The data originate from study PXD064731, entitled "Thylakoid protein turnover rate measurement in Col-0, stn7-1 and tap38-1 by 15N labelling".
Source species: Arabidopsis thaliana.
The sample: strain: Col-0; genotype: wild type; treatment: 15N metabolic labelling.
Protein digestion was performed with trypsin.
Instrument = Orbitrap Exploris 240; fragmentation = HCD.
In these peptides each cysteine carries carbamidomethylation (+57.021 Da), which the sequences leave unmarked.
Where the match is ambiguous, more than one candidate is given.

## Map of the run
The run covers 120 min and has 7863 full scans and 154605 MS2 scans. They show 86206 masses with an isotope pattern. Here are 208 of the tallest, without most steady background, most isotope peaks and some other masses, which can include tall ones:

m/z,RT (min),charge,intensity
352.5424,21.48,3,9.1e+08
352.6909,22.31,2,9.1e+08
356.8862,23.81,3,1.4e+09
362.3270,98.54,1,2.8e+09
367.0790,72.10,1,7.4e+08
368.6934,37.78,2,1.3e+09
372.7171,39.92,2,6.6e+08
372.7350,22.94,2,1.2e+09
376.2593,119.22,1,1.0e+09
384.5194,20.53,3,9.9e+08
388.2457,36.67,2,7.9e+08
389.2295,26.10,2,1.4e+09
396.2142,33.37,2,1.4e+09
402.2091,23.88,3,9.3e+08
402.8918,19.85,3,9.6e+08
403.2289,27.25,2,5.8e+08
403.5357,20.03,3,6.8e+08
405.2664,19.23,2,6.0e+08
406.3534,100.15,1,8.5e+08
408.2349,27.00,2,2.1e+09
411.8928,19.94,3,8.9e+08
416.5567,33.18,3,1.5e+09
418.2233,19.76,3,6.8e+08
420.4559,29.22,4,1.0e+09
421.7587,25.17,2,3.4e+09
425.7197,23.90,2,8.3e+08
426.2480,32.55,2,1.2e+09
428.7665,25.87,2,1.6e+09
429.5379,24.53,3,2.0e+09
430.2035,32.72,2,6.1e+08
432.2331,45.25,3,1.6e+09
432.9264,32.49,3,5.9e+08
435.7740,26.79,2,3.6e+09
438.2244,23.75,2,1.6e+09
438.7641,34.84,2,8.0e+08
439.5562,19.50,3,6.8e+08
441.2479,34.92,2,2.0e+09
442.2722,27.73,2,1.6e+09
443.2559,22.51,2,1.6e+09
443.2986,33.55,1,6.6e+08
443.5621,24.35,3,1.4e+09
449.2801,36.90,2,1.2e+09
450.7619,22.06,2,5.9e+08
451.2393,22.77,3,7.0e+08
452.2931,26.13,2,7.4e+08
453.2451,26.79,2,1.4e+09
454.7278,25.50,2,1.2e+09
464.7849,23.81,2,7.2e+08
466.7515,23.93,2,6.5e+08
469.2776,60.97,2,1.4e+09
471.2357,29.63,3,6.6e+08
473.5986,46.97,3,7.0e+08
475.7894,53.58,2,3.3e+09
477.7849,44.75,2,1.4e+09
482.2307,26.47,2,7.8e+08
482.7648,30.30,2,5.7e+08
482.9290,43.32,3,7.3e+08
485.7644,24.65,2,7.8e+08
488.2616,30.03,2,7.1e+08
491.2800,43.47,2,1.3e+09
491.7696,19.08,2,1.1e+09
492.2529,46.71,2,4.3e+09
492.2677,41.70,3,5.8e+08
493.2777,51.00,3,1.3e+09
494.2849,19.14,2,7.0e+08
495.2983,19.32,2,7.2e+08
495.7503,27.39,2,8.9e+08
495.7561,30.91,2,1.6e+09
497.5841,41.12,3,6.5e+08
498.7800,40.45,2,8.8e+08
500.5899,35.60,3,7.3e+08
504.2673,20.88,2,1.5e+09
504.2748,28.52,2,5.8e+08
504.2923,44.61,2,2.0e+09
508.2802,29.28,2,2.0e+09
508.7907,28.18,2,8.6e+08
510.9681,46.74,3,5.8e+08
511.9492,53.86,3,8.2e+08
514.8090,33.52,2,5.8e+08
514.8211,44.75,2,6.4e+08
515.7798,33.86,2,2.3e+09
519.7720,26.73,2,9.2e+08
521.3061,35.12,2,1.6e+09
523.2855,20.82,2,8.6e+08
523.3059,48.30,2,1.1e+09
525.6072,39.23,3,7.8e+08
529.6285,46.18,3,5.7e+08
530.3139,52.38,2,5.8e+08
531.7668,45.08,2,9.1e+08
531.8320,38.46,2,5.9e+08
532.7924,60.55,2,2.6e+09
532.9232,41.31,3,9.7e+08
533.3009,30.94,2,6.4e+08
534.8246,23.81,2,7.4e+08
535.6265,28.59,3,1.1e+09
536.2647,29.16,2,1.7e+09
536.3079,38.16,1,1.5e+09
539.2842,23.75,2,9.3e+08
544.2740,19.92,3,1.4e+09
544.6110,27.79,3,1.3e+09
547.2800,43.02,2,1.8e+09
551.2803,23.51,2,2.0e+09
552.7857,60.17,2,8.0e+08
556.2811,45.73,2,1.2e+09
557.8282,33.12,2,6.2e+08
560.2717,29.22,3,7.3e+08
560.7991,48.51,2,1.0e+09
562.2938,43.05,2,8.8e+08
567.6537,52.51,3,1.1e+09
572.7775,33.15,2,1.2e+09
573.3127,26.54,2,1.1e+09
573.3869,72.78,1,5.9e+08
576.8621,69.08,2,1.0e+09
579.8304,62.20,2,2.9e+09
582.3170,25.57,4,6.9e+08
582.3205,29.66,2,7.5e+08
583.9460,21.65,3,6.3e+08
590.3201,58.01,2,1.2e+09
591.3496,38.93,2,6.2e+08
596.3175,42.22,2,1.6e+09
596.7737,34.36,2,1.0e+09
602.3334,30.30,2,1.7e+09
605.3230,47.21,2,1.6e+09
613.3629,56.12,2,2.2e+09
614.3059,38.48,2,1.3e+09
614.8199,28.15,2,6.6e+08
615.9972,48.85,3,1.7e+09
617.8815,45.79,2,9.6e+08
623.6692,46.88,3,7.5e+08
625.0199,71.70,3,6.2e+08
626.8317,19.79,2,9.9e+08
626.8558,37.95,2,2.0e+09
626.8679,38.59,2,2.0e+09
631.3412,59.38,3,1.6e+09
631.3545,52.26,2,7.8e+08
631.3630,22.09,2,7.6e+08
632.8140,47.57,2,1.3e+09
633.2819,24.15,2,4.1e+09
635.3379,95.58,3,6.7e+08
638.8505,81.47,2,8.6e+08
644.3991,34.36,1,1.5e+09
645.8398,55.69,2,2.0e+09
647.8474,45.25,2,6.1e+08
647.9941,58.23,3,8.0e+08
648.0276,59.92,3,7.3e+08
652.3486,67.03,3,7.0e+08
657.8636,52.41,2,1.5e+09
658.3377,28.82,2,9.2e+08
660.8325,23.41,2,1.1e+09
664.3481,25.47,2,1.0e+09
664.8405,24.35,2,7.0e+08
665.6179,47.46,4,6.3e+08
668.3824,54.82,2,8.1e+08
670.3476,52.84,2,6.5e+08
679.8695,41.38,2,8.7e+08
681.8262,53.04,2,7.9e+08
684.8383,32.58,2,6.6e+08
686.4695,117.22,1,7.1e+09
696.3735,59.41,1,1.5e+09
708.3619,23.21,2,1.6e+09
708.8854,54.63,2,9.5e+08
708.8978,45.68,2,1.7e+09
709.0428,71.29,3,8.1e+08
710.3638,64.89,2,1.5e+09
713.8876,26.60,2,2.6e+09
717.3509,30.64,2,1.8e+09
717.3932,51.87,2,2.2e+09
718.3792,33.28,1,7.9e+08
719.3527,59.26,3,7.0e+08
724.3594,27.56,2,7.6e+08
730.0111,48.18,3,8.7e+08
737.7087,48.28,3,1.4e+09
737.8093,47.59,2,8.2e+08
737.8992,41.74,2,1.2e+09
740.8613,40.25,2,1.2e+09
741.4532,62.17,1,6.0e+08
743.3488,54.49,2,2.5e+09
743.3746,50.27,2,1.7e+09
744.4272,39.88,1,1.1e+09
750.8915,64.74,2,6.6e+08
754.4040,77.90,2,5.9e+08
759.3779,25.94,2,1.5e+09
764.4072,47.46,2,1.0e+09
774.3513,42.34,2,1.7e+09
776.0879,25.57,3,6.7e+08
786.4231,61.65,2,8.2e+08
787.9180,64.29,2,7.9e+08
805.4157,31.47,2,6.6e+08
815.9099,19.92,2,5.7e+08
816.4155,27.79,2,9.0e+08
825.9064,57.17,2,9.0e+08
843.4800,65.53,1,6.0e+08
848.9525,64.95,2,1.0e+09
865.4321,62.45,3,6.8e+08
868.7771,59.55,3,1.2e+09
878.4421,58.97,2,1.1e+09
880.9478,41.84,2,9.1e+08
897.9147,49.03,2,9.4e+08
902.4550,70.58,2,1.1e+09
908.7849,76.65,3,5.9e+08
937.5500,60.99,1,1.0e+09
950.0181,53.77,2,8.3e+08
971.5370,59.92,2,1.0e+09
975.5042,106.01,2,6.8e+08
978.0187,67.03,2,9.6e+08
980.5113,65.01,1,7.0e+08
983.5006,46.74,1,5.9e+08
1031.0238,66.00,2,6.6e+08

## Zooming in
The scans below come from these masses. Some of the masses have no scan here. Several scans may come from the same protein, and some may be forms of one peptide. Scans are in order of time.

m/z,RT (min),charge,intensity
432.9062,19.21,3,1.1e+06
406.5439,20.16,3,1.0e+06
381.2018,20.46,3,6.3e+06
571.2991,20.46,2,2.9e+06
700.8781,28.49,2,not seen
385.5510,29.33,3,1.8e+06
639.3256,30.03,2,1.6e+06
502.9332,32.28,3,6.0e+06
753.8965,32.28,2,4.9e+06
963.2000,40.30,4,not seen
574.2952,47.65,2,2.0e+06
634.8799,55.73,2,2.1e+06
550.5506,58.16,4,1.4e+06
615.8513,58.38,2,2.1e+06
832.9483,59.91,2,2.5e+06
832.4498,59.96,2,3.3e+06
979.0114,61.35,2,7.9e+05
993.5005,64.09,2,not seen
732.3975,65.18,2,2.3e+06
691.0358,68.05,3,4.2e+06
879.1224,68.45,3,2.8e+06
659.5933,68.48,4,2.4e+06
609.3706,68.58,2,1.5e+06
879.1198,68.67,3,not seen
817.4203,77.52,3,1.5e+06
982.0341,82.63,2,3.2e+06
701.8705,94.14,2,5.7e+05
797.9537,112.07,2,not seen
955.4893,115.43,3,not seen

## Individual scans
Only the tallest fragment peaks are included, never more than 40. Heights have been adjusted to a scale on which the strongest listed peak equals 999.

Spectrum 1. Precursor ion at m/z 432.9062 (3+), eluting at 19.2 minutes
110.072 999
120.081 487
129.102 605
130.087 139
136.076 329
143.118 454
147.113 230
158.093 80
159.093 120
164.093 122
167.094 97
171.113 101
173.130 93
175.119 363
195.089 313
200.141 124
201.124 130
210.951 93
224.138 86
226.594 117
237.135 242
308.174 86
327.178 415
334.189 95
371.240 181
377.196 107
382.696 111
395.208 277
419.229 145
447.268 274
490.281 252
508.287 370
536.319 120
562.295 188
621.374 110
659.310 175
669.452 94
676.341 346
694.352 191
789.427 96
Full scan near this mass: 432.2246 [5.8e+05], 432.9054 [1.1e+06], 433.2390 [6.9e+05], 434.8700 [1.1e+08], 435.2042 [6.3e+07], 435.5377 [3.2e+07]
Possible peptides:
1. HGLSILNDSGKR, probability 99%
Source protein: ER membrane protein complex subunit 2 (AT9943_LOCUS10125, A0A7G2EFN1)
Peak identities:
ion	m/z
H immonium	110.072
internal-GL-CO	143.118
y1-NH3	158.093
a2	167.094
internal-GL	171.113
internal-LS-CO	173.130
y1	175.119
b2	195.089
internal-LS	201.124
y4²⁺	224.138
b3	308.174
b4-H2O	377.196
b4	395.208
y4	447.268
b5-H2O	490.281
b5	508.287
y5	562.295
b6	621.374
y6-NH3	659.310
y6	676.341
y7	789.427

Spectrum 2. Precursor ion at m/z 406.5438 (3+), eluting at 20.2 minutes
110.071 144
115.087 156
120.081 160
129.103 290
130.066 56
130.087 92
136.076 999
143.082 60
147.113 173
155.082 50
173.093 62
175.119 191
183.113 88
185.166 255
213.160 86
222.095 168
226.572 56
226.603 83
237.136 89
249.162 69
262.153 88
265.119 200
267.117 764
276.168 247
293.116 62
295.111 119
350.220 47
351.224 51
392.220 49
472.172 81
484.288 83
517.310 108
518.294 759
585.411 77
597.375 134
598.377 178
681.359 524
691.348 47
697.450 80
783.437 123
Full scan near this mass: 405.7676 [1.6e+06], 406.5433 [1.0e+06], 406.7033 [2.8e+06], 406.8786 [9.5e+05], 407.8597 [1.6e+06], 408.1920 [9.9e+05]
Possible peptides:
1. YEAAGELTHVK, probability 99%
Source protein: Endoglucanase 25 (KOR, Q38890)
Peak identities:
ion	m/z
H immonium	110.071
y1-H2O	129.103
y1-NH3	130.087
Y immonium	136.076
y1	147.113
a2	265.119
b2	293.116
y7²⁺	392.220
y4	484.288
y5	597.375
y7	783.437

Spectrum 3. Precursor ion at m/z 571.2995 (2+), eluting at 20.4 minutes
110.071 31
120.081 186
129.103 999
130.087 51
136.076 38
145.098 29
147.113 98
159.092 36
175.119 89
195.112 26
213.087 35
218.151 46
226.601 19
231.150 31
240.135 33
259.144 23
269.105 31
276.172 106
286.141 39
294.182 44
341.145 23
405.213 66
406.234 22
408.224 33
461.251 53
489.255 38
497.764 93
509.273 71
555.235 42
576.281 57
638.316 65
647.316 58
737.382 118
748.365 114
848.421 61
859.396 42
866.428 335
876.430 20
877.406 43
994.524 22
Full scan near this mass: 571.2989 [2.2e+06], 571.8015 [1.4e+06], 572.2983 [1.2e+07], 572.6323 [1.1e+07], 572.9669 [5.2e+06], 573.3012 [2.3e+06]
Possible peptides:
1. FKEVETNFK, probability 99%
Source protein: Chloroplastic import inner membrane translocase subunit HP30-1 (HP30-1, Q9SCK3)
Peak identities:
ion	m/z
F immonium	120.081
y1-H2O	129.103
y1-NH3	130.087
y1	147.113
b2-NH3	259.144
b2	276.172
y2	294.182
b3	405.213
y3	408.224
y8-NH3²⁺	489.255
y8²⁺	497.764
y4	509.273
y5	638.316
y6	737.382
b7	848.421
y7	866.428
y8	994.524

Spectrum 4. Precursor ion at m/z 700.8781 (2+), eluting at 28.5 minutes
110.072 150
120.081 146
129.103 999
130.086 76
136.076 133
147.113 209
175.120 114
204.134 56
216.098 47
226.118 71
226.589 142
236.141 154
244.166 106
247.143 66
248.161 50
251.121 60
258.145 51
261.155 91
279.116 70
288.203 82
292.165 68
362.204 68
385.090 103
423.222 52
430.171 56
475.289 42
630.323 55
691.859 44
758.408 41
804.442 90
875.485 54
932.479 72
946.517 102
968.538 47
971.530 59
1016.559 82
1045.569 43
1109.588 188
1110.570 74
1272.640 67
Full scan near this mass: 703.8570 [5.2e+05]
Possible peptides:
1. KYYAATIDLTGGK, probability 99%
Source protein: ER membrane protein complex subunit 2 (AT9943_LOCUS10125, A0A7G2EFN1)
Peak identities:
ion	m/z
y1-H2O	129.103
y1-NH3	130.086
Y immonium	136.076
y1	147.113
y2	204.134
internal-TGG	216.098
y3	261.155
b2	292.165
y4	362.204
y5	475.289
prec-H2O²⁺	691.859
y8	804.442
y9	875.485
y10	946.517
y11	1109.588
y12	1272.640

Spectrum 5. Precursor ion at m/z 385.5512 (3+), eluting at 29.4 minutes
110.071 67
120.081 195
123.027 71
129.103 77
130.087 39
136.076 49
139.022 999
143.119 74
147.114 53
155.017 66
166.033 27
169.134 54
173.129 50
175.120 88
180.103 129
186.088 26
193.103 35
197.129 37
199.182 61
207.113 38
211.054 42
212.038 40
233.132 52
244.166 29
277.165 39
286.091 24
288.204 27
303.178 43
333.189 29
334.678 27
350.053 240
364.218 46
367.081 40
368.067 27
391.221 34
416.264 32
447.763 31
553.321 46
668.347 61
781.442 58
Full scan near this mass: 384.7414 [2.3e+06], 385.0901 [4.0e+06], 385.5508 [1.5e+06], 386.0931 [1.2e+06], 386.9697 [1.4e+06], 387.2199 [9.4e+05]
Possible peptides:
1. LM[Oxidation]ILDHIQR, probability 99%
Source protein: Chloroplastic import inner membrane translocase subunit HP30-1 (HP30-1, Q9SCK3)
Peak identities:
ion	m/z
H immonium	110.071
y1	175.120
b2-CH4SO	197.129
a2	233.132
y4²⁺	277.165
y2	303.178
y5²⁺	334.678
prec-CH4SO³⁺	364.218
y6²⁺	391.221
y3	416.264
y7²⁺	447.763
y4	553.321
y5	668.347
y6	781.442

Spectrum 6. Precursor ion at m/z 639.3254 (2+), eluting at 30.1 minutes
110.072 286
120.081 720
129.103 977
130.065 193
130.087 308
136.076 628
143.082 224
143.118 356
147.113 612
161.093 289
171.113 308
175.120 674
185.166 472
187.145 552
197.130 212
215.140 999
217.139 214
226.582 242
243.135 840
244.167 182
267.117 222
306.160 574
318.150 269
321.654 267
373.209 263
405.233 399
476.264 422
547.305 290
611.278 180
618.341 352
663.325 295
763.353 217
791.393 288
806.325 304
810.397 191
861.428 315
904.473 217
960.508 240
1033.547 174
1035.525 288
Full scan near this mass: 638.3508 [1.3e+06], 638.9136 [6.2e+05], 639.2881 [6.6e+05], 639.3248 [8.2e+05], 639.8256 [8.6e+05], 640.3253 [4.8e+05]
Possible peptides:
1. IEMIQDSNLSK, probability 99%
Source protein: Uncharacterized protein (At2g16460, A0A178VYD8)
Peak identities:
ion	m/z
y1-H2O	129.103
y1-NH3	130.087
y1	147.113
a2	215.140
b2	243.135
y6	663.325
y7	791.393
y8	904.473
y9	1035.525

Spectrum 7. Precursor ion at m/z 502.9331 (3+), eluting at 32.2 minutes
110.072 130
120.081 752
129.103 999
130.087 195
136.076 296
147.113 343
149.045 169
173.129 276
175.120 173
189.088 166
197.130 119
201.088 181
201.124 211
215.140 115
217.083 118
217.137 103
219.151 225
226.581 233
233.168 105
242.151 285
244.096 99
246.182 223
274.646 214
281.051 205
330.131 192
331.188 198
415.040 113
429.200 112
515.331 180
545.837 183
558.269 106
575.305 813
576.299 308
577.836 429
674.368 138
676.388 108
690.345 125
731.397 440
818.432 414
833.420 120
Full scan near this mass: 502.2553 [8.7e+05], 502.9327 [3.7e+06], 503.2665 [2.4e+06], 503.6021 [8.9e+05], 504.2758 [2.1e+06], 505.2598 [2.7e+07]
Possible peptides:
1. GKNEFLSGVAEEVK, probability 90%
Source protein: Preprotein translocase subunit SECE1 (SECE1, O23342)
Peak identities:
ion	m/z
F immonium	120.081
y1-H2O	129.103
y1-NH3	130.087
y1	147.113
y2	246.182
internal-AEE	330.131
internal-VAEE	429.200
b5-H2O	558.269
y5	575.305
y6	674.368
y7	731.397
y8	818.432
b8	833.420

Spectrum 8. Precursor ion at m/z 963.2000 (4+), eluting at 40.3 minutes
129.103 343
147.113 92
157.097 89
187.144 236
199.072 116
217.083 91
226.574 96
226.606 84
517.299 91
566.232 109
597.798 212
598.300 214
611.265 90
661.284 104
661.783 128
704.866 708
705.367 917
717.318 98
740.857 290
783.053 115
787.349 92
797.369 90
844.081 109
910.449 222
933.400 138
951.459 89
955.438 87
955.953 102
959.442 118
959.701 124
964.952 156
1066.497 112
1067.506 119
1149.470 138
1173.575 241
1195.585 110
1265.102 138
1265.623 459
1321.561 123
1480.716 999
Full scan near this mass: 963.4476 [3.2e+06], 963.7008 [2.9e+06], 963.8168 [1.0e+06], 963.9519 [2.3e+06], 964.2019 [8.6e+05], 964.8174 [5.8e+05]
Possible peptides:
1. RDTAGSESESEATPSPAEESGSGEDKEVEISAIGAEIK, probability 60%
2. something unlisted, probability 40%
Source protein: Preprotein translocase subunit SECE1 (SECE1, O23342), if the peptide is right
Peak identities:
ion	m/z
y1-H2O	129.103
y1	147.113
y5	517.299
b11-H2O²⁺	566.232
b13²⁺	661.284
b13²⁺ M+1	661.783
b7	717.318
b9	933.400
y19-NH3²⁺	951.459
b11	1149.470
y25²⁺	1265.102
b13	1321.561

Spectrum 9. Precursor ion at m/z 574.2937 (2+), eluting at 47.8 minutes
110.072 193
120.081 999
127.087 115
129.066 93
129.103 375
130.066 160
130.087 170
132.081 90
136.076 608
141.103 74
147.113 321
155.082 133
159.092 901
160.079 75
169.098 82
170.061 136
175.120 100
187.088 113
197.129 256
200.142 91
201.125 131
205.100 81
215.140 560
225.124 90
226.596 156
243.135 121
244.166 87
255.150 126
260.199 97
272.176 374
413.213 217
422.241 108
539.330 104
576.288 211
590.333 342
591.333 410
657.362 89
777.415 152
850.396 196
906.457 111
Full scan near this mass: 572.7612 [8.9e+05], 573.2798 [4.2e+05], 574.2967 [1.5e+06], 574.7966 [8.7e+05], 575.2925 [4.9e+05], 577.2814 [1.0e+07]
Possible peptides:
1. EIEWPAFQK, probability 95%
Source protein: Preprotein translocase subunit SECE1 (SECE1, O23342)
Peak identities:
ion	m/z
F immonium	120.081
y1-H2O	129.103
y1-NH3	130.087
internal-PA-CO	141.103
y1	147.113
W immonium	159.092
internal-PA	169.098
a2	215.140
b2-H2O	225.124
b2	243.135
y3	422.241
y5	590.333

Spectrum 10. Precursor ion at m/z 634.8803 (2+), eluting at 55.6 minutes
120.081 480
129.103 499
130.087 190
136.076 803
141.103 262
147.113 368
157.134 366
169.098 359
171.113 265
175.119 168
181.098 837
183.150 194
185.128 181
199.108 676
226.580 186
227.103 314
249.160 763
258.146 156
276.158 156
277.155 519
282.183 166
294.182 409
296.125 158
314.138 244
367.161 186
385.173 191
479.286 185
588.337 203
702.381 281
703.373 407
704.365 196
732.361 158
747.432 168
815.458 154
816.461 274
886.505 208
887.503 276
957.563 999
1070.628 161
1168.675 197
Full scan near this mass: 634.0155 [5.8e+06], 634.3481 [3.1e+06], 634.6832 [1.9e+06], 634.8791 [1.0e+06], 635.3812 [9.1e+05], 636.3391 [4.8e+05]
Possible peptides:
1. PTLPLLTDSALK, probability 85%
2. something unlisted, probability 15%
Source protein: Chloroplastic import inner membrane translocase subunit HP30-1 (HP30-1, Q9SCK3)
Peak identities:
ion	m/z
y1-H2O	129.103
y1-NH3	130.087
y1	147.113
a2	171.113
b2-H2O	181.098
b2	199.108
b3-H2O	294.182
y9²⁺	479.286
y7	747.432
y9	957.563

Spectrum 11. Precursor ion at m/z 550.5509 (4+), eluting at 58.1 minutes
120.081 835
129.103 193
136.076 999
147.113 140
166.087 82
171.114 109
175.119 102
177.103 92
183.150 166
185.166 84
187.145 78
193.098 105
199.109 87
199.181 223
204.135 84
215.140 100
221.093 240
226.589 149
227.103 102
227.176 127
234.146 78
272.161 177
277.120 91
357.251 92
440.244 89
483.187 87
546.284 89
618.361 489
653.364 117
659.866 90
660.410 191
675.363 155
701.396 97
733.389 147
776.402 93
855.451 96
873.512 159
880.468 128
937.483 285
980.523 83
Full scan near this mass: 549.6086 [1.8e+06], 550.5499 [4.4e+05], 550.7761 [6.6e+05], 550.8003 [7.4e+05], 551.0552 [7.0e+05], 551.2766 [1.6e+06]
Possible peptides:
1. KLGQPELDPIQFYSHLVSK, probability 90%
Source protein: ABC transporter I family member 6, chloroplastic (ABCI6, Q9CAF5)
Peak identities:
ion	m/z
F immonium	120.081
y1-H2O	129.103
Y immonium	136.076
y1	147.113
internal-LG	171.114
internal-PE-CO	199.109
y4-NH3²⁺	215.140
internal-PE	227.103
y2	234.146
y11³⁺	440.244
b6	653.364
y11²⁺	659.866
b12-NH3²⁺	675.363
y8	980.523

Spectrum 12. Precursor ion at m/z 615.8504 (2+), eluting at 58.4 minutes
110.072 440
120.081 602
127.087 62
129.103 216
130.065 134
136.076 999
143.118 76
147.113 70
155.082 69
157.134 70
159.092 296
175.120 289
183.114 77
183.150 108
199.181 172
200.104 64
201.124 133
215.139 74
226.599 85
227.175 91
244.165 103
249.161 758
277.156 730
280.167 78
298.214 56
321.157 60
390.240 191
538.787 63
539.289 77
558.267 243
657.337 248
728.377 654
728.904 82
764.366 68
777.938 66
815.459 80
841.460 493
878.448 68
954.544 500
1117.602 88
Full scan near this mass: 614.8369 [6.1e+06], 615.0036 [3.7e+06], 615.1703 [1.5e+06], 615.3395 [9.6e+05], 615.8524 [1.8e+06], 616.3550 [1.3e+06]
Possible peptides:
1. LYLLAVGYYR, probability 99%
Source protein: Mitochondrial fission 1 protein A (FIS1A, Q9M1J1)
Peak identities:
ion	m/z
Y immonium	136.076
y1	175.120
internal-LL-CO	199.181
internal-LL	227.175
a2	249.161
b2	277.156
internal-LLA	298.214
y2-NH3	321.157
b3	390.240
y4	558.267
y5	657.337
y6	728.377
y7	841.460
y8	954.544
y9	1117.602

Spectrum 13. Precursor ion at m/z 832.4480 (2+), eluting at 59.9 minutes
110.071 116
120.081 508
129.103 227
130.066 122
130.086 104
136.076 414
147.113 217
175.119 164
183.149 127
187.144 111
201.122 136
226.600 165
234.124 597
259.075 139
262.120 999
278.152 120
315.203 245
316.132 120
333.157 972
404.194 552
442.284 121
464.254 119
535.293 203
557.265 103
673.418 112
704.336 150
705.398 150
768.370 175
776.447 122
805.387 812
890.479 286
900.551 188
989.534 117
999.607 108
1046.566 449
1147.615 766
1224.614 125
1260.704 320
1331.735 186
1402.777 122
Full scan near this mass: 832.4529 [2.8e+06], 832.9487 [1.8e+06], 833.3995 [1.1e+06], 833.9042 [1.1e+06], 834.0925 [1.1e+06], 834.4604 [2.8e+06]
Possible peptides:
1. NFAAITGVNAGIASVMK, probability 99%
Source protein: Chloroplastic import inner membrane translocase subunit HP30-1 (HP30-1, Q9SCK3)
Peak identities:
ion	m/z
F immonium	120.081
y1-H2O	129.103
y1-NH3	130.086
y1	147.113
a2	234.124
b2	262.120
y2	278.152
b3-NH3	316.132
b3	333.157
b4	404.194
y4	464.254
y5	535.293
y7	705.398
y9	890.479
y11	1046.566
y12	1147.615
y13	1260.704
y14	1331.735
y15	1402.777

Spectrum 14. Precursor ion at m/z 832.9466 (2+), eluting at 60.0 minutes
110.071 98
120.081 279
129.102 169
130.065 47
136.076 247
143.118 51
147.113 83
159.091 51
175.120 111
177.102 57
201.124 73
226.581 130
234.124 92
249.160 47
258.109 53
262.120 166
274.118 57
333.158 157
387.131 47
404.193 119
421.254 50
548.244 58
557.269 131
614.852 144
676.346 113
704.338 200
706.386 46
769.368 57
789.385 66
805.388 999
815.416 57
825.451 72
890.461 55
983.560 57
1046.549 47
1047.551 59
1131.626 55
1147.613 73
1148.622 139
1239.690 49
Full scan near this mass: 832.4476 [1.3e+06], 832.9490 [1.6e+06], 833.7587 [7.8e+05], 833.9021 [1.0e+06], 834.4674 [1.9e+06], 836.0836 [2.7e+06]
Possible peptides:
1. NFAAITGVNAGIASVMK isolated at M+1, probability 70%
2. something unlisted, probability 30%
Source protein: Chloroplastic import inner membrane translocase subunit HP30-1 (HP30-1, Q9SCK3), if the peptide is right
Peak identities:
ion	m/z
F immonium	120.081
y1-H2O	129.102
y1	147.113
a2	234.124
b2	262.120
b3	333.158
b4	404.193
y9	890.461
y11	1046.549
y11 M+1	1047.551
y12	1147.613
y12 M+1	1148.622

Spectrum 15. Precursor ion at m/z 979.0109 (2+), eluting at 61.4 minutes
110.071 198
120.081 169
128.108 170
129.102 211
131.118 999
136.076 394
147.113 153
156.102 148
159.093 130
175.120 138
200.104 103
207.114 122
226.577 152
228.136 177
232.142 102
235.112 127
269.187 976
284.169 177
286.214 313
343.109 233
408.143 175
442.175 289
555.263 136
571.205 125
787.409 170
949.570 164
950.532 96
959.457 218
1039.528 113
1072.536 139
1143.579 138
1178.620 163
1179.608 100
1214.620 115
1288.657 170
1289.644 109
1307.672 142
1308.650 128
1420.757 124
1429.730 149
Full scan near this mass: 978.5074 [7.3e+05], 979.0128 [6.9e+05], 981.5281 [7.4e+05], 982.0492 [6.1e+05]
Possible peptides:
1. AYTSLLEDNPLDQVIHK isolated at M+1, probability 85%
2. something unlisted, probability 15%
Source protein: ER membrane protein complex subunit 2 (AT9943_LOCUS10125, A0A7G2EFN1)
Peak identities:
ion	m/z
H immonium	110.071
y1-H2O	129.102
Y immonium	136.076
y1	147.113
a2	207.114
b2	235.112
y2	284.169
y8	949.570
y10	1178.620
y11-H2O	1289.644
y11	1307.672
y12	1420.757

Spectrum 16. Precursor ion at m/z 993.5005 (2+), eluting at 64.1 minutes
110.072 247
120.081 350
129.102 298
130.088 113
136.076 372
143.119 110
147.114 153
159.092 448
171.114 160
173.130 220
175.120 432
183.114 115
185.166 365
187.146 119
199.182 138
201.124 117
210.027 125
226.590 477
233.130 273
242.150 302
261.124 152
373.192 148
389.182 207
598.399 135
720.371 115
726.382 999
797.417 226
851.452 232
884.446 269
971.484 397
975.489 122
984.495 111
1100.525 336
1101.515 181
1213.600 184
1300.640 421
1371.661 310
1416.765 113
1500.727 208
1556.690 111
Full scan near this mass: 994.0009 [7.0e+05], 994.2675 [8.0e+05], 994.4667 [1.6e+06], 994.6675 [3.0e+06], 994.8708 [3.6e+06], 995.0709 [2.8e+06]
Possible peptides:
1. GIAMLEASLESSAPPLEDR, probability 99%
Source protein: Mitochondrial fission 1 protein A (FIS1A, Q9M1J1)
Peak identities:
ion	m/z
a2	143.119
b2	171.114
internal-SL-CO	173.130
y1	175.120
internal-SL-H2O	183.114
internal-SL	201.124
b3	242.150
b4	373.192
y6	726.382
y7	797.417
y8	884.446
y9	971.484
prec-H2O²⁺	984.495
y10	1100.525
y11	1213.600
y12	1300.640
y13	1371.661
y14	1500.727

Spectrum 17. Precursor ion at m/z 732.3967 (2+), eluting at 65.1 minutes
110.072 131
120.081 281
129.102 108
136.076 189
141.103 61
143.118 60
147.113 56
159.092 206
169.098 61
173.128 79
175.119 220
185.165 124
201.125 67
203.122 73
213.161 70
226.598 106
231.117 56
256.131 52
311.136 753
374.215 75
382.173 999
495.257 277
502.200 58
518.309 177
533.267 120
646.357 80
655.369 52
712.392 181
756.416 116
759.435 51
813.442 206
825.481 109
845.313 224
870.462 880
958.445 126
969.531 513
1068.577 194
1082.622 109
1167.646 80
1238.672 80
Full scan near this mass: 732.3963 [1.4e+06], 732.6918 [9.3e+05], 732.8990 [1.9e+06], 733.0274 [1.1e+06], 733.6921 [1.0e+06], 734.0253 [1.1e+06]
Possible peptides:
1. [Gln->pyro-Glu]-QAQALVGGPWVQAR, probability 99%
Source protein: Chloroplastic import inner membrane translocase subunit HP30-1 (HP30-1, Q9SCK3)
Peak identities:
ion	m/z
W immonium	159.092
y1	175.119
internal-LV-CO	185.165
internal-LV	213.161
b3	311.136
y3	374.215
b4	382.173
b5	495.257
y6	756.416
y7	813.442
y8	870.462
y9	969.531
y10	1082.622

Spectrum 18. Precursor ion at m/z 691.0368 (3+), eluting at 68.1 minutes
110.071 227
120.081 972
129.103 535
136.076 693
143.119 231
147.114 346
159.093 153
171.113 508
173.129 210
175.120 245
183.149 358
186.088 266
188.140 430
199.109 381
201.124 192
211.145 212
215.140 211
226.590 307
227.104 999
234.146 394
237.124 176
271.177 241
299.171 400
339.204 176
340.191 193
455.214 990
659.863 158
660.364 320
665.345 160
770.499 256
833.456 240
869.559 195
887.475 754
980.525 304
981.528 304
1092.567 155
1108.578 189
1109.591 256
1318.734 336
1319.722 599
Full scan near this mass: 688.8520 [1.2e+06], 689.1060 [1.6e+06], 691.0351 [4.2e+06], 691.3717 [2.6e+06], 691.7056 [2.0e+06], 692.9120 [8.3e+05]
Compared with scan 11, this peptide measures about 128.09 Da lighter. Shared peaks include scan 11's y1, y2, y8 and y11²⁺.
Possible peptides:
1. LGQPELDPIQFYSHLVSK, probability 90%
Source protein: ABC transporter I family member 6, chloroplastic (ABCI6, Q9CAF5)
Peak identities:
ion	m/z
H immonium	110.071
F immonium	120.081
y1-H2O	129.103
Y immonium	136.076
a2	143.119
y1	147.114
b2	171.113
y4-NH3²⁺	215.140
y2	234.146
a3	271.177
b3	299.171
internal-PIQ	339.204
internal-PEL	340.191
internal-PELD	455.214
y11²⁺	659.863
y7	833.456
y8	980.525
y8 M+1	981.528
y9	1108.578
y11	1318.734

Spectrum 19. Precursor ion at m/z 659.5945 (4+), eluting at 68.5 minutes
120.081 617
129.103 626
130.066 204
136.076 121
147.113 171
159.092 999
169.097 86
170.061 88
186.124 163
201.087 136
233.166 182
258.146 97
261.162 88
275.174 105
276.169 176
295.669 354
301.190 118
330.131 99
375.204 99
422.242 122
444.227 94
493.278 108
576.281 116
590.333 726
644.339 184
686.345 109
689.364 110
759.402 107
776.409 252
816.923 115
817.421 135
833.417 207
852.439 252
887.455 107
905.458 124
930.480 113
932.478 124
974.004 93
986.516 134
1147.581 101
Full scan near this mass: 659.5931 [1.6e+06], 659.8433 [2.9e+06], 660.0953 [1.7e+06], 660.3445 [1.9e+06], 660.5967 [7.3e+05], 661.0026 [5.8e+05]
Relative to scan 9, this peptide measures about 1487.78 Da heavier. The peaks in common include scan 9's y1, y3 and y5.
Possible peptides:
1. GKNEFLSGVAEEVKEIEWPAFQK, probability 99%
Source protein: Preprotein translocase subunit SECE1 (SECE1, O23342)
Peak identities:
ion	m/z
F immonium	120.081
y1-H2O	129.103
y1	147.113
W immonium	159.092
b2-NH3	169.097
b2	186.124
internal-AE	201.087
internal-FL-CO	233.166
y2-NH3	258.146
internal-FL	261.162
y2	275.174
y5²⁺	295.669
internal-AEE	330.131
y3	422.242
y7-H2O²⁺	444.227
y4	493.278
b5	576.281
y5	590.333
b6	689.364
y6	776.409
y13²⁺	816.923
y21³⁺	817.421
b8	833.417
y14²⁺	852.439
y7-H2O	887.455
y7	905.458
b17²⁺	930.480
b9	932.478
y17²⁺	974.004
y9	1147.581

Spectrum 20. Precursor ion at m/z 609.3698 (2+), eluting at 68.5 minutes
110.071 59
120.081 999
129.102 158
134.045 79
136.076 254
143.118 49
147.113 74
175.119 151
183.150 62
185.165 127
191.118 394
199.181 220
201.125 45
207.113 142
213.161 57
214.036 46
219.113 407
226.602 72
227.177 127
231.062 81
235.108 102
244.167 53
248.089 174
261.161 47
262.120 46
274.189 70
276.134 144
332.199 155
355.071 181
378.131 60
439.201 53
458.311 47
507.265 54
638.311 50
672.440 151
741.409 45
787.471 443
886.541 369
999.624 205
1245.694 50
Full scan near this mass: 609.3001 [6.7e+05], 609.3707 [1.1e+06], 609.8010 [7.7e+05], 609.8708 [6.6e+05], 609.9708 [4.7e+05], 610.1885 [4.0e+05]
Possible peptides:
1. AFLVDTLALVR, probability 99%
Source protein: Uncharacterized protein (At2g16460, A0A178VYD8)
Peak identities:
ion	m/z
F immonium	120.081
y1	175.119
internal-LV-CO	185.165
a2	191.118
internal-LV	213.161
b2	219.113
internal-FL	261.161
y2	274.189
b3	332.199
y4	458.311
y6	672.440
y7	787.471
y8	886.541
y9	999.624

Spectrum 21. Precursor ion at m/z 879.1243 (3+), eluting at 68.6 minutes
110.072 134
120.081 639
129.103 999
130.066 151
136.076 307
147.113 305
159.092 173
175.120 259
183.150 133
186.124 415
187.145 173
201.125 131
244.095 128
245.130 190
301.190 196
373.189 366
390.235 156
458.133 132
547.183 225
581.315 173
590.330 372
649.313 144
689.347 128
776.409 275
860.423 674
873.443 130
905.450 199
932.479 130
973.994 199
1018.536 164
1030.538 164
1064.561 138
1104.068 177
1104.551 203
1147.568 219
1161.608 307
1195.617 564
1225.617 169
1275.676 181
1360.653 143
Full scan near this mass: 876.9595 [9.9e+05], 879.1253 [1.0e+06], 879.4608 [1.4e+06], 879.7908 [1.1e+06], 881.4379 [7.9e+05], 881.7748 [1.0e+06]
Same neutral mass as scan 19, in a different charge state and at about the same time. Shared peaks include scan 19's b2, b9, y1, y5, y7, y9 and y17²⁺.
Possible peptides:
1. GKNEFLSGVAEEVKEIEWPAFQK, probability 99%
Source protein: Preprotein translocase subunit SECE1 (SECE1, O23342)
Peak identities:
ion	m/z
F immonium	120.081
y1-H2O	129.103
y1	147.113
W immonium	159.092
b2	186.124
internal-LS	201.125
internal-NE	244.095
y5	590.330
prec-NH3³⁺	873.443
y7	905.450
b9	932.479
y17²⁺	973.994
y8	1018.536
y18²⁺	1030.538
y19²⁺	1104.068
y9	1147.568
y21²⁺	1225.617
y10	1275.676

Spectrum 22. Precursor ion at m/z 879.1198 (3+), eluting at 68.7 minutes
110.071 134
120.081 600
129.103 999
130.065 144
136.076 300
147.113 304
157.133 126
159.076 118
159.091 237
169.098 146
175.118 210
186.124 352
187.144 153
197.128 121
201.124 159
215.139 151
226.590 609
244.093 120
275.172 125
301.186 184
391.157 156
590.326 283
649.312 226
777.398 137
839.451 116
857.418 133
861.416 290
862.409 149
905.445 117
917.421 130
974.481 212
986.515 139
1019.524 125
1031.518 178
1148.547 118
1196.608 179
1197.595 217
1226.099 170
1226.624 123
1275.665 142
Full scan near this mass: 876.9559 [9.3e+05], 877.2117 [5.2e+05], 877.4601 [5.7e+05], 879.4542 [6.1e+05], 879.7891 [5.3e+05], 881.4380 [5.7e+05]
The same neutral mass as scan 19, in a different charge state and at about the same time. Recurring here: that scan's b2, y1, y2, y5 and y7.
Possible peptides:
1. GKNEFLSGVAEEVKEIEWPAFQK, probability 90%
Source protein: Preprotein translocase subunit SECE1 (SECE1, O23342)
Peak identities:
ion	m/z
F immonium	120.081
y1-H2O	129.103
y1	147.113
W immonium	159.091
b2-NH3	169.098
b2	186.124
y2	275.172
internal-NEF	391.157
y5	590.326
y7	905.445
y10	1275.665

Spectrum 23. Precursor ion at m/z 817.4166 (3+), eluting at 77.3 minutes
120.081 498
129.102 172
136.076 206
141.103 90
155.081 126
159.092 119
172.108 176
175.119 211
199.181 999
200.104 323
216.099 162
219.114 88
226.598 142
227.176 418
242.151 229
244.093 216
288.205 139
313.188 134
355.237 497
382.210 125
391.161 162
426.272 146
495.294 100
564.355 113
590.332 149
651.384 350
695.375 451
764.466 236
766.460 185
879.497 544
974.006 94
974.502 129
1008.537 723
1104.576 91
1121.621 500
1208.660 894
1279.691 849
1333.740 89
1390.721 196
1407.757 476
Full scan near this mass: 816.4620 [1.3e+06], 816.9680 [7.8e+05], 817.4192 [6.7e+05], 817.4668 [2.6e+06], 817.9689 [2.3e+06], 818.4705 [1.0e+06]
Against scan 19, the neutral mass is about 185.12 Da lighter. The peaks in common include scan 19's y5 and y17²⁺. Shifted by that mass: scan 19's b5 to 391.161 (b3 here).
Possible peptides:
1. NEFLSGVAEEVKEIEWPAFQK, probability 60%
2. something unlisted, probability 40%
Source protein: Preprotein translocase subunit SECE1 (SECE1, O23342), if the peptide is right
Peak identities:
ion	m/z
F immonium	120.081
y1-H2O	129.102
W immonium	159.092
a2	216.099
b2	244.093
b3	391.161
y5	590.332
y17²⁺	974.006
y17²⁺ M+1	974.502
Looks chimeric with: IIQASLEDISYLLR, charge 2, m/z 817.46; its peaks: y1 175.119, b2 227.176, y2 288.205, b3 355.237, b4 426.272, y5 651.384, y6 764.466, y7 879.497, y8 1008.537, y9 1121.621, y10 1208.660, y11 1279.691, y12 1407.757

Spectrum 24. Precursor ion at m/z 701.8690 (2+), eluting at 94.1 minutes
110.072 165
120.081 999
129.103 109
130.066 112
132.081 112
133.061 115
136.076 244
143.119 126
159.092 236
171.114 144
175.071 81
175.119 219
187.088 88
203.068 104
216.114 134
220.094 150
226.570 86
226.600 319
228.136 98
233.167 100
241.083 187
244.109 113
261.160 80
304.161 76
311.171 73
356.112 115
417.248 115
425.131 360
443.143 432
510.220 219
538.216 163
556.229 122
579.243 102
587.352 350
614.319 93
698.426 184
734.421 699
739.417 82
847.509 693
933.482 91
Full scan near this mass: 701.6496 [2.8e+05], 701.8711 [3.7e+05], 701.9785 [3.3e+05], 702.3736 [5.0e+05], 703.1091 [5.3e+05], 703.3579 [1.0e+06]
Possible peptides:
1. [Gln->pyro-Glu]-QEDSIIFGLLER, probability 99%
Source protein: Chorismate mutase 1, chloroplastic (CM1, P42738)
Peak identities:
ion	m/z
F immonium	120.081
internal-GL-CO	143.119
internal-GL	171.114
internal-DS-CO	175.071
y1	175.119
internal-DS	203.068
internal-IF-CO	233.167
b2	241.083
internal-IF	261.160
y2	304.161
b3	356.112
y3	417.248
b4-H2O	425.131
b4	443.143
b5-H2O	538.216
b5	556.229
y5	587.352
y6	734.421
y7	847.509

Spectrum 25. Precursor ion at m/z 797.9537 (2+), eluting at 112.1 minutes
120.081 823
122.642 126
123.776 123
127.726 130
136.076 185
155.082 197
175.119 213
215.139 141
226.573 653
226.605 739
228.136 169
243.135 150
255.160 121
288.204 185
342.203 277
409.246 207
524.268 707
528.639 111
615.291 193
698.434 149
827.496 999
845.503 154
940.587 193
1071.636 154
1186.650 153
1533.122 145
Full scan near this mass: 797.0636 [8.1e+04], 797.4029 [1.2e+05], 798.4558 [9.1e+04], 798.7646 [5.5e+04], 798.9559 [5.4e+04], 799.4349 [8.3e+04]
Possible peptides:
1. [Gln->pyro-Glu]-QALLDMLPILTDLR, probability 90%
Source protein: Syndetin (At2g27900, A0A178VVF6)
Peak identities:
ion	m/z
a2	155.082
y1	175.119
internal-LT	215.139
y2	288.204
internal-LLD	342.203
b4	409.246
b5	524.268
y7	827.496
y8	940.587
y9	1071.636
y10	1186.650

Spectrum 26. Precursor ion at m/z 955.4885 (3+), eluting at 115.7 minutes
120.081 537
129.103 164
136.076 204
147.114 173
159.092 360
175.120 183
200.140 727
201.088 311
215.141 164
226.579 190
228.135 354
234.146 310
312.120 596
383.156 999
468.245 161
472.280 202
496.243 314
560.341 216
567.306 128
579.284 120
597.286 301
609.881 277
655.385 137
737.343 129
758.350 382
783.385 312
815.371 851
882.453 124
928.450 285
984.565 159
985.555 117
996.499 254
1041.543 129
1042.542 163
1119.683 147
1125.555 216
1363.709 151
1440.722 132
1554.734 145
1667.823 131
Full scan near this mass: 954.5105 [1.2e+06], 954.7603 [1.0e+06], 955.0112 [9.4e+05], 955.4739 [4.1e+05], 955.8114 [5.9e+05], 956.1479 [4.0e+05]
Possible peptides:
1. [Gln->pyro-Glu]-QAEAITSAITEVLNDSLENVSESFVSK, probability 90%
Source protein: Uncharacterized protein (At2g16460, A0A178VYD8)
Peak identities:
ion	m/z
F immonium	120.081
y1-H2O	129.103
y1	147.114
internal-LN-CO	200.140
internal-AE	201.088
internal-IT	215.141
internal-LN	228.135
y2	234.146
b3	312.120
b4	383.156
a5	468.245
b5	496.243
y5	567.306
b6-H2O	579.284
b6	597.286
b8-H2O	737.343
y7	783.385
y8	882.453
y9	996.499
y10	1125.555
y14	1554.734
y15	1667.823

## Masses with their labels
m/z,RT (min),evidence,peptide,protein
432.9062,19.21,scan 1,HGLSILNDSGKR,ER membrane protein complex subunit 2 (A0A7G2EFN1)
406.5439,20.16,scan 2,YEAAGELTHVK,KOR
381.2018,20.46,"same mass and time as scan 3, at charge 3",FKEVETNFK,HP30-1
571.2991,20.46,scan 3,FKEVETNFK,HP30-1
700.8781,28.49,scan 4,KYYAATIDLTGGK,ER membrane protein complex subunit 2 (A0A7G2EFN1)
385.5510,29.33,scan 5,LM[Oxidation]ILDHIQR,HP30-1
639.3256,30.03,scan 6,IEMIQDSNLSK,Uncharacterized protein (A0A178VYD8)
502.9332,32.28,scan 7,GKNEFLSGVAEEVK,SECE1
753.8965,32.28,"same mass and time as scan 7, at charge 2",GKNEFLSGVAEEVK,SECE1
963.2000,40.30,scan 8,RDTAGSESESEATPSPAEESGSGEDKEVEISAIGAEIK (uncertain),"SECE1, if the peptide is right"
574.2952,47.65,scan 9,EIEWPAFQK,SECE1
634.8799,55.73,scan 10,PTLPLLTDSALK,HP30-1
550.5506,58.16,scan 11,KLGQPELDPIQFYSHLVSK,ABCI6
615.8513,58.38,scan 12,LYLLAVGYYR,FIS1A
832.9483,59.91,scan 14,NFAAITGVNAGIASVMK isolated at M+1 (uncertain),"HP30-1, if the peptide is right"
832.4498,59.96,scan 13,NFAAITGVNAGIASVMK,HP30-1
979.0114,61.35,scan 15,AYTSLLEDNPLDQVIHK isolated at M+1,ER membrane protein complex subunit 2 (A0A7G2EFN1)
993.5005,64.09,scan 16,GIAMLEASLESSAPPLEDR,FIS1A
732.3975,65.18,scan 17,[Gln->pyro-Glu]-QAQALVGGPWVQAR,HP30-1
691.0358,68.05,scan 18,LGQPELDPIQFYSHLVSK,ABCI6
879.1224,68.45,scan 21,GKNEFLSGVAEEVKEIEWPAFQK,SECE1
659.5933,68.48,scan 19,GKNEFLSGVAEEVKEIEWPAFQK,SECE1
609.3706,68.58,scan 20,AFLVDTLALVR,Uncharacterized protein (A0A178VYD8)
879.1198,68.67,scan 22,GKNEFLSGVAEEVKEIEWPAFQK,SECE1
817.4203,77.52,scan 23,NEFLSGVAEEVKEIEWPAFQK (uncertain),"SECE1, if the peptide is right"
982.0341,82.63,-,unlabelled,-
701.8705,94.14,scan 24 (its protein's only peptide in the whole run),[Gln->pyro-Glu]-QEDSIIFGLLER,CM1 (rests on one peptide)
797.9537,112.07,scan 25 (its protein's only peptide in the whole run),[Gln->pyro-Glu]-QALLDMLPILTDLR,Syndetin (A0A178VVF6) (rests on one peptide)
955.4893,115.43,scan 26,[Gln->pyro-Glu]-QAEAITSAITEVLNDSLENVSESFVSK,Uncharacterized protein (A0A178VYD8)

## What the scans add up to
- Scans 1, 4 and 15: 3 peptides of ER membrane protein complex subunit 2 (AT9943_LOCUS10125, A0A7G2EFN1). These scans cover residues 59-70, 134-150 and 238-250 of its 317 residues.
- Scans 3, 5, 10, 13 and 17: 5 peptides of Chloroplastic import inner membrane translocase subunit HP30-1 (HP30-1, Q9SCK3). These scans cover residues 39-47, 99-129, 223-234 and 244-252 of its 261 residues. Scan 14 may belong here too.
- Scans 6, 20 and 26: 3 peptides of Uncharacterized protein (At2g16460, A0A178VYD8). These scans cover residues 52-62, 73-99 and 105-115 of its 230 residues.
- Scans 7, 9, 19, 21 and 22: 3 peptides of Preprotein translocase subunit SECE1 (SECE1, O23342). These scans cover residues 111-133 of its 177 residues. Scans 8 and 23 may belong here too.
- Scans 11 and 18: 2 peptides of ABC transporter I family member 6, chloroplastic (ABCI6, Q9CAF5). These scans cover residues 201-219 of its 338 residues.
- Scans 12 and 16: 2 peptides of Mitochondrial fission 1 protein A (FIS1A, Q9M1J1). These scans cover residues 72-90 and 93-102 of its 170 residues.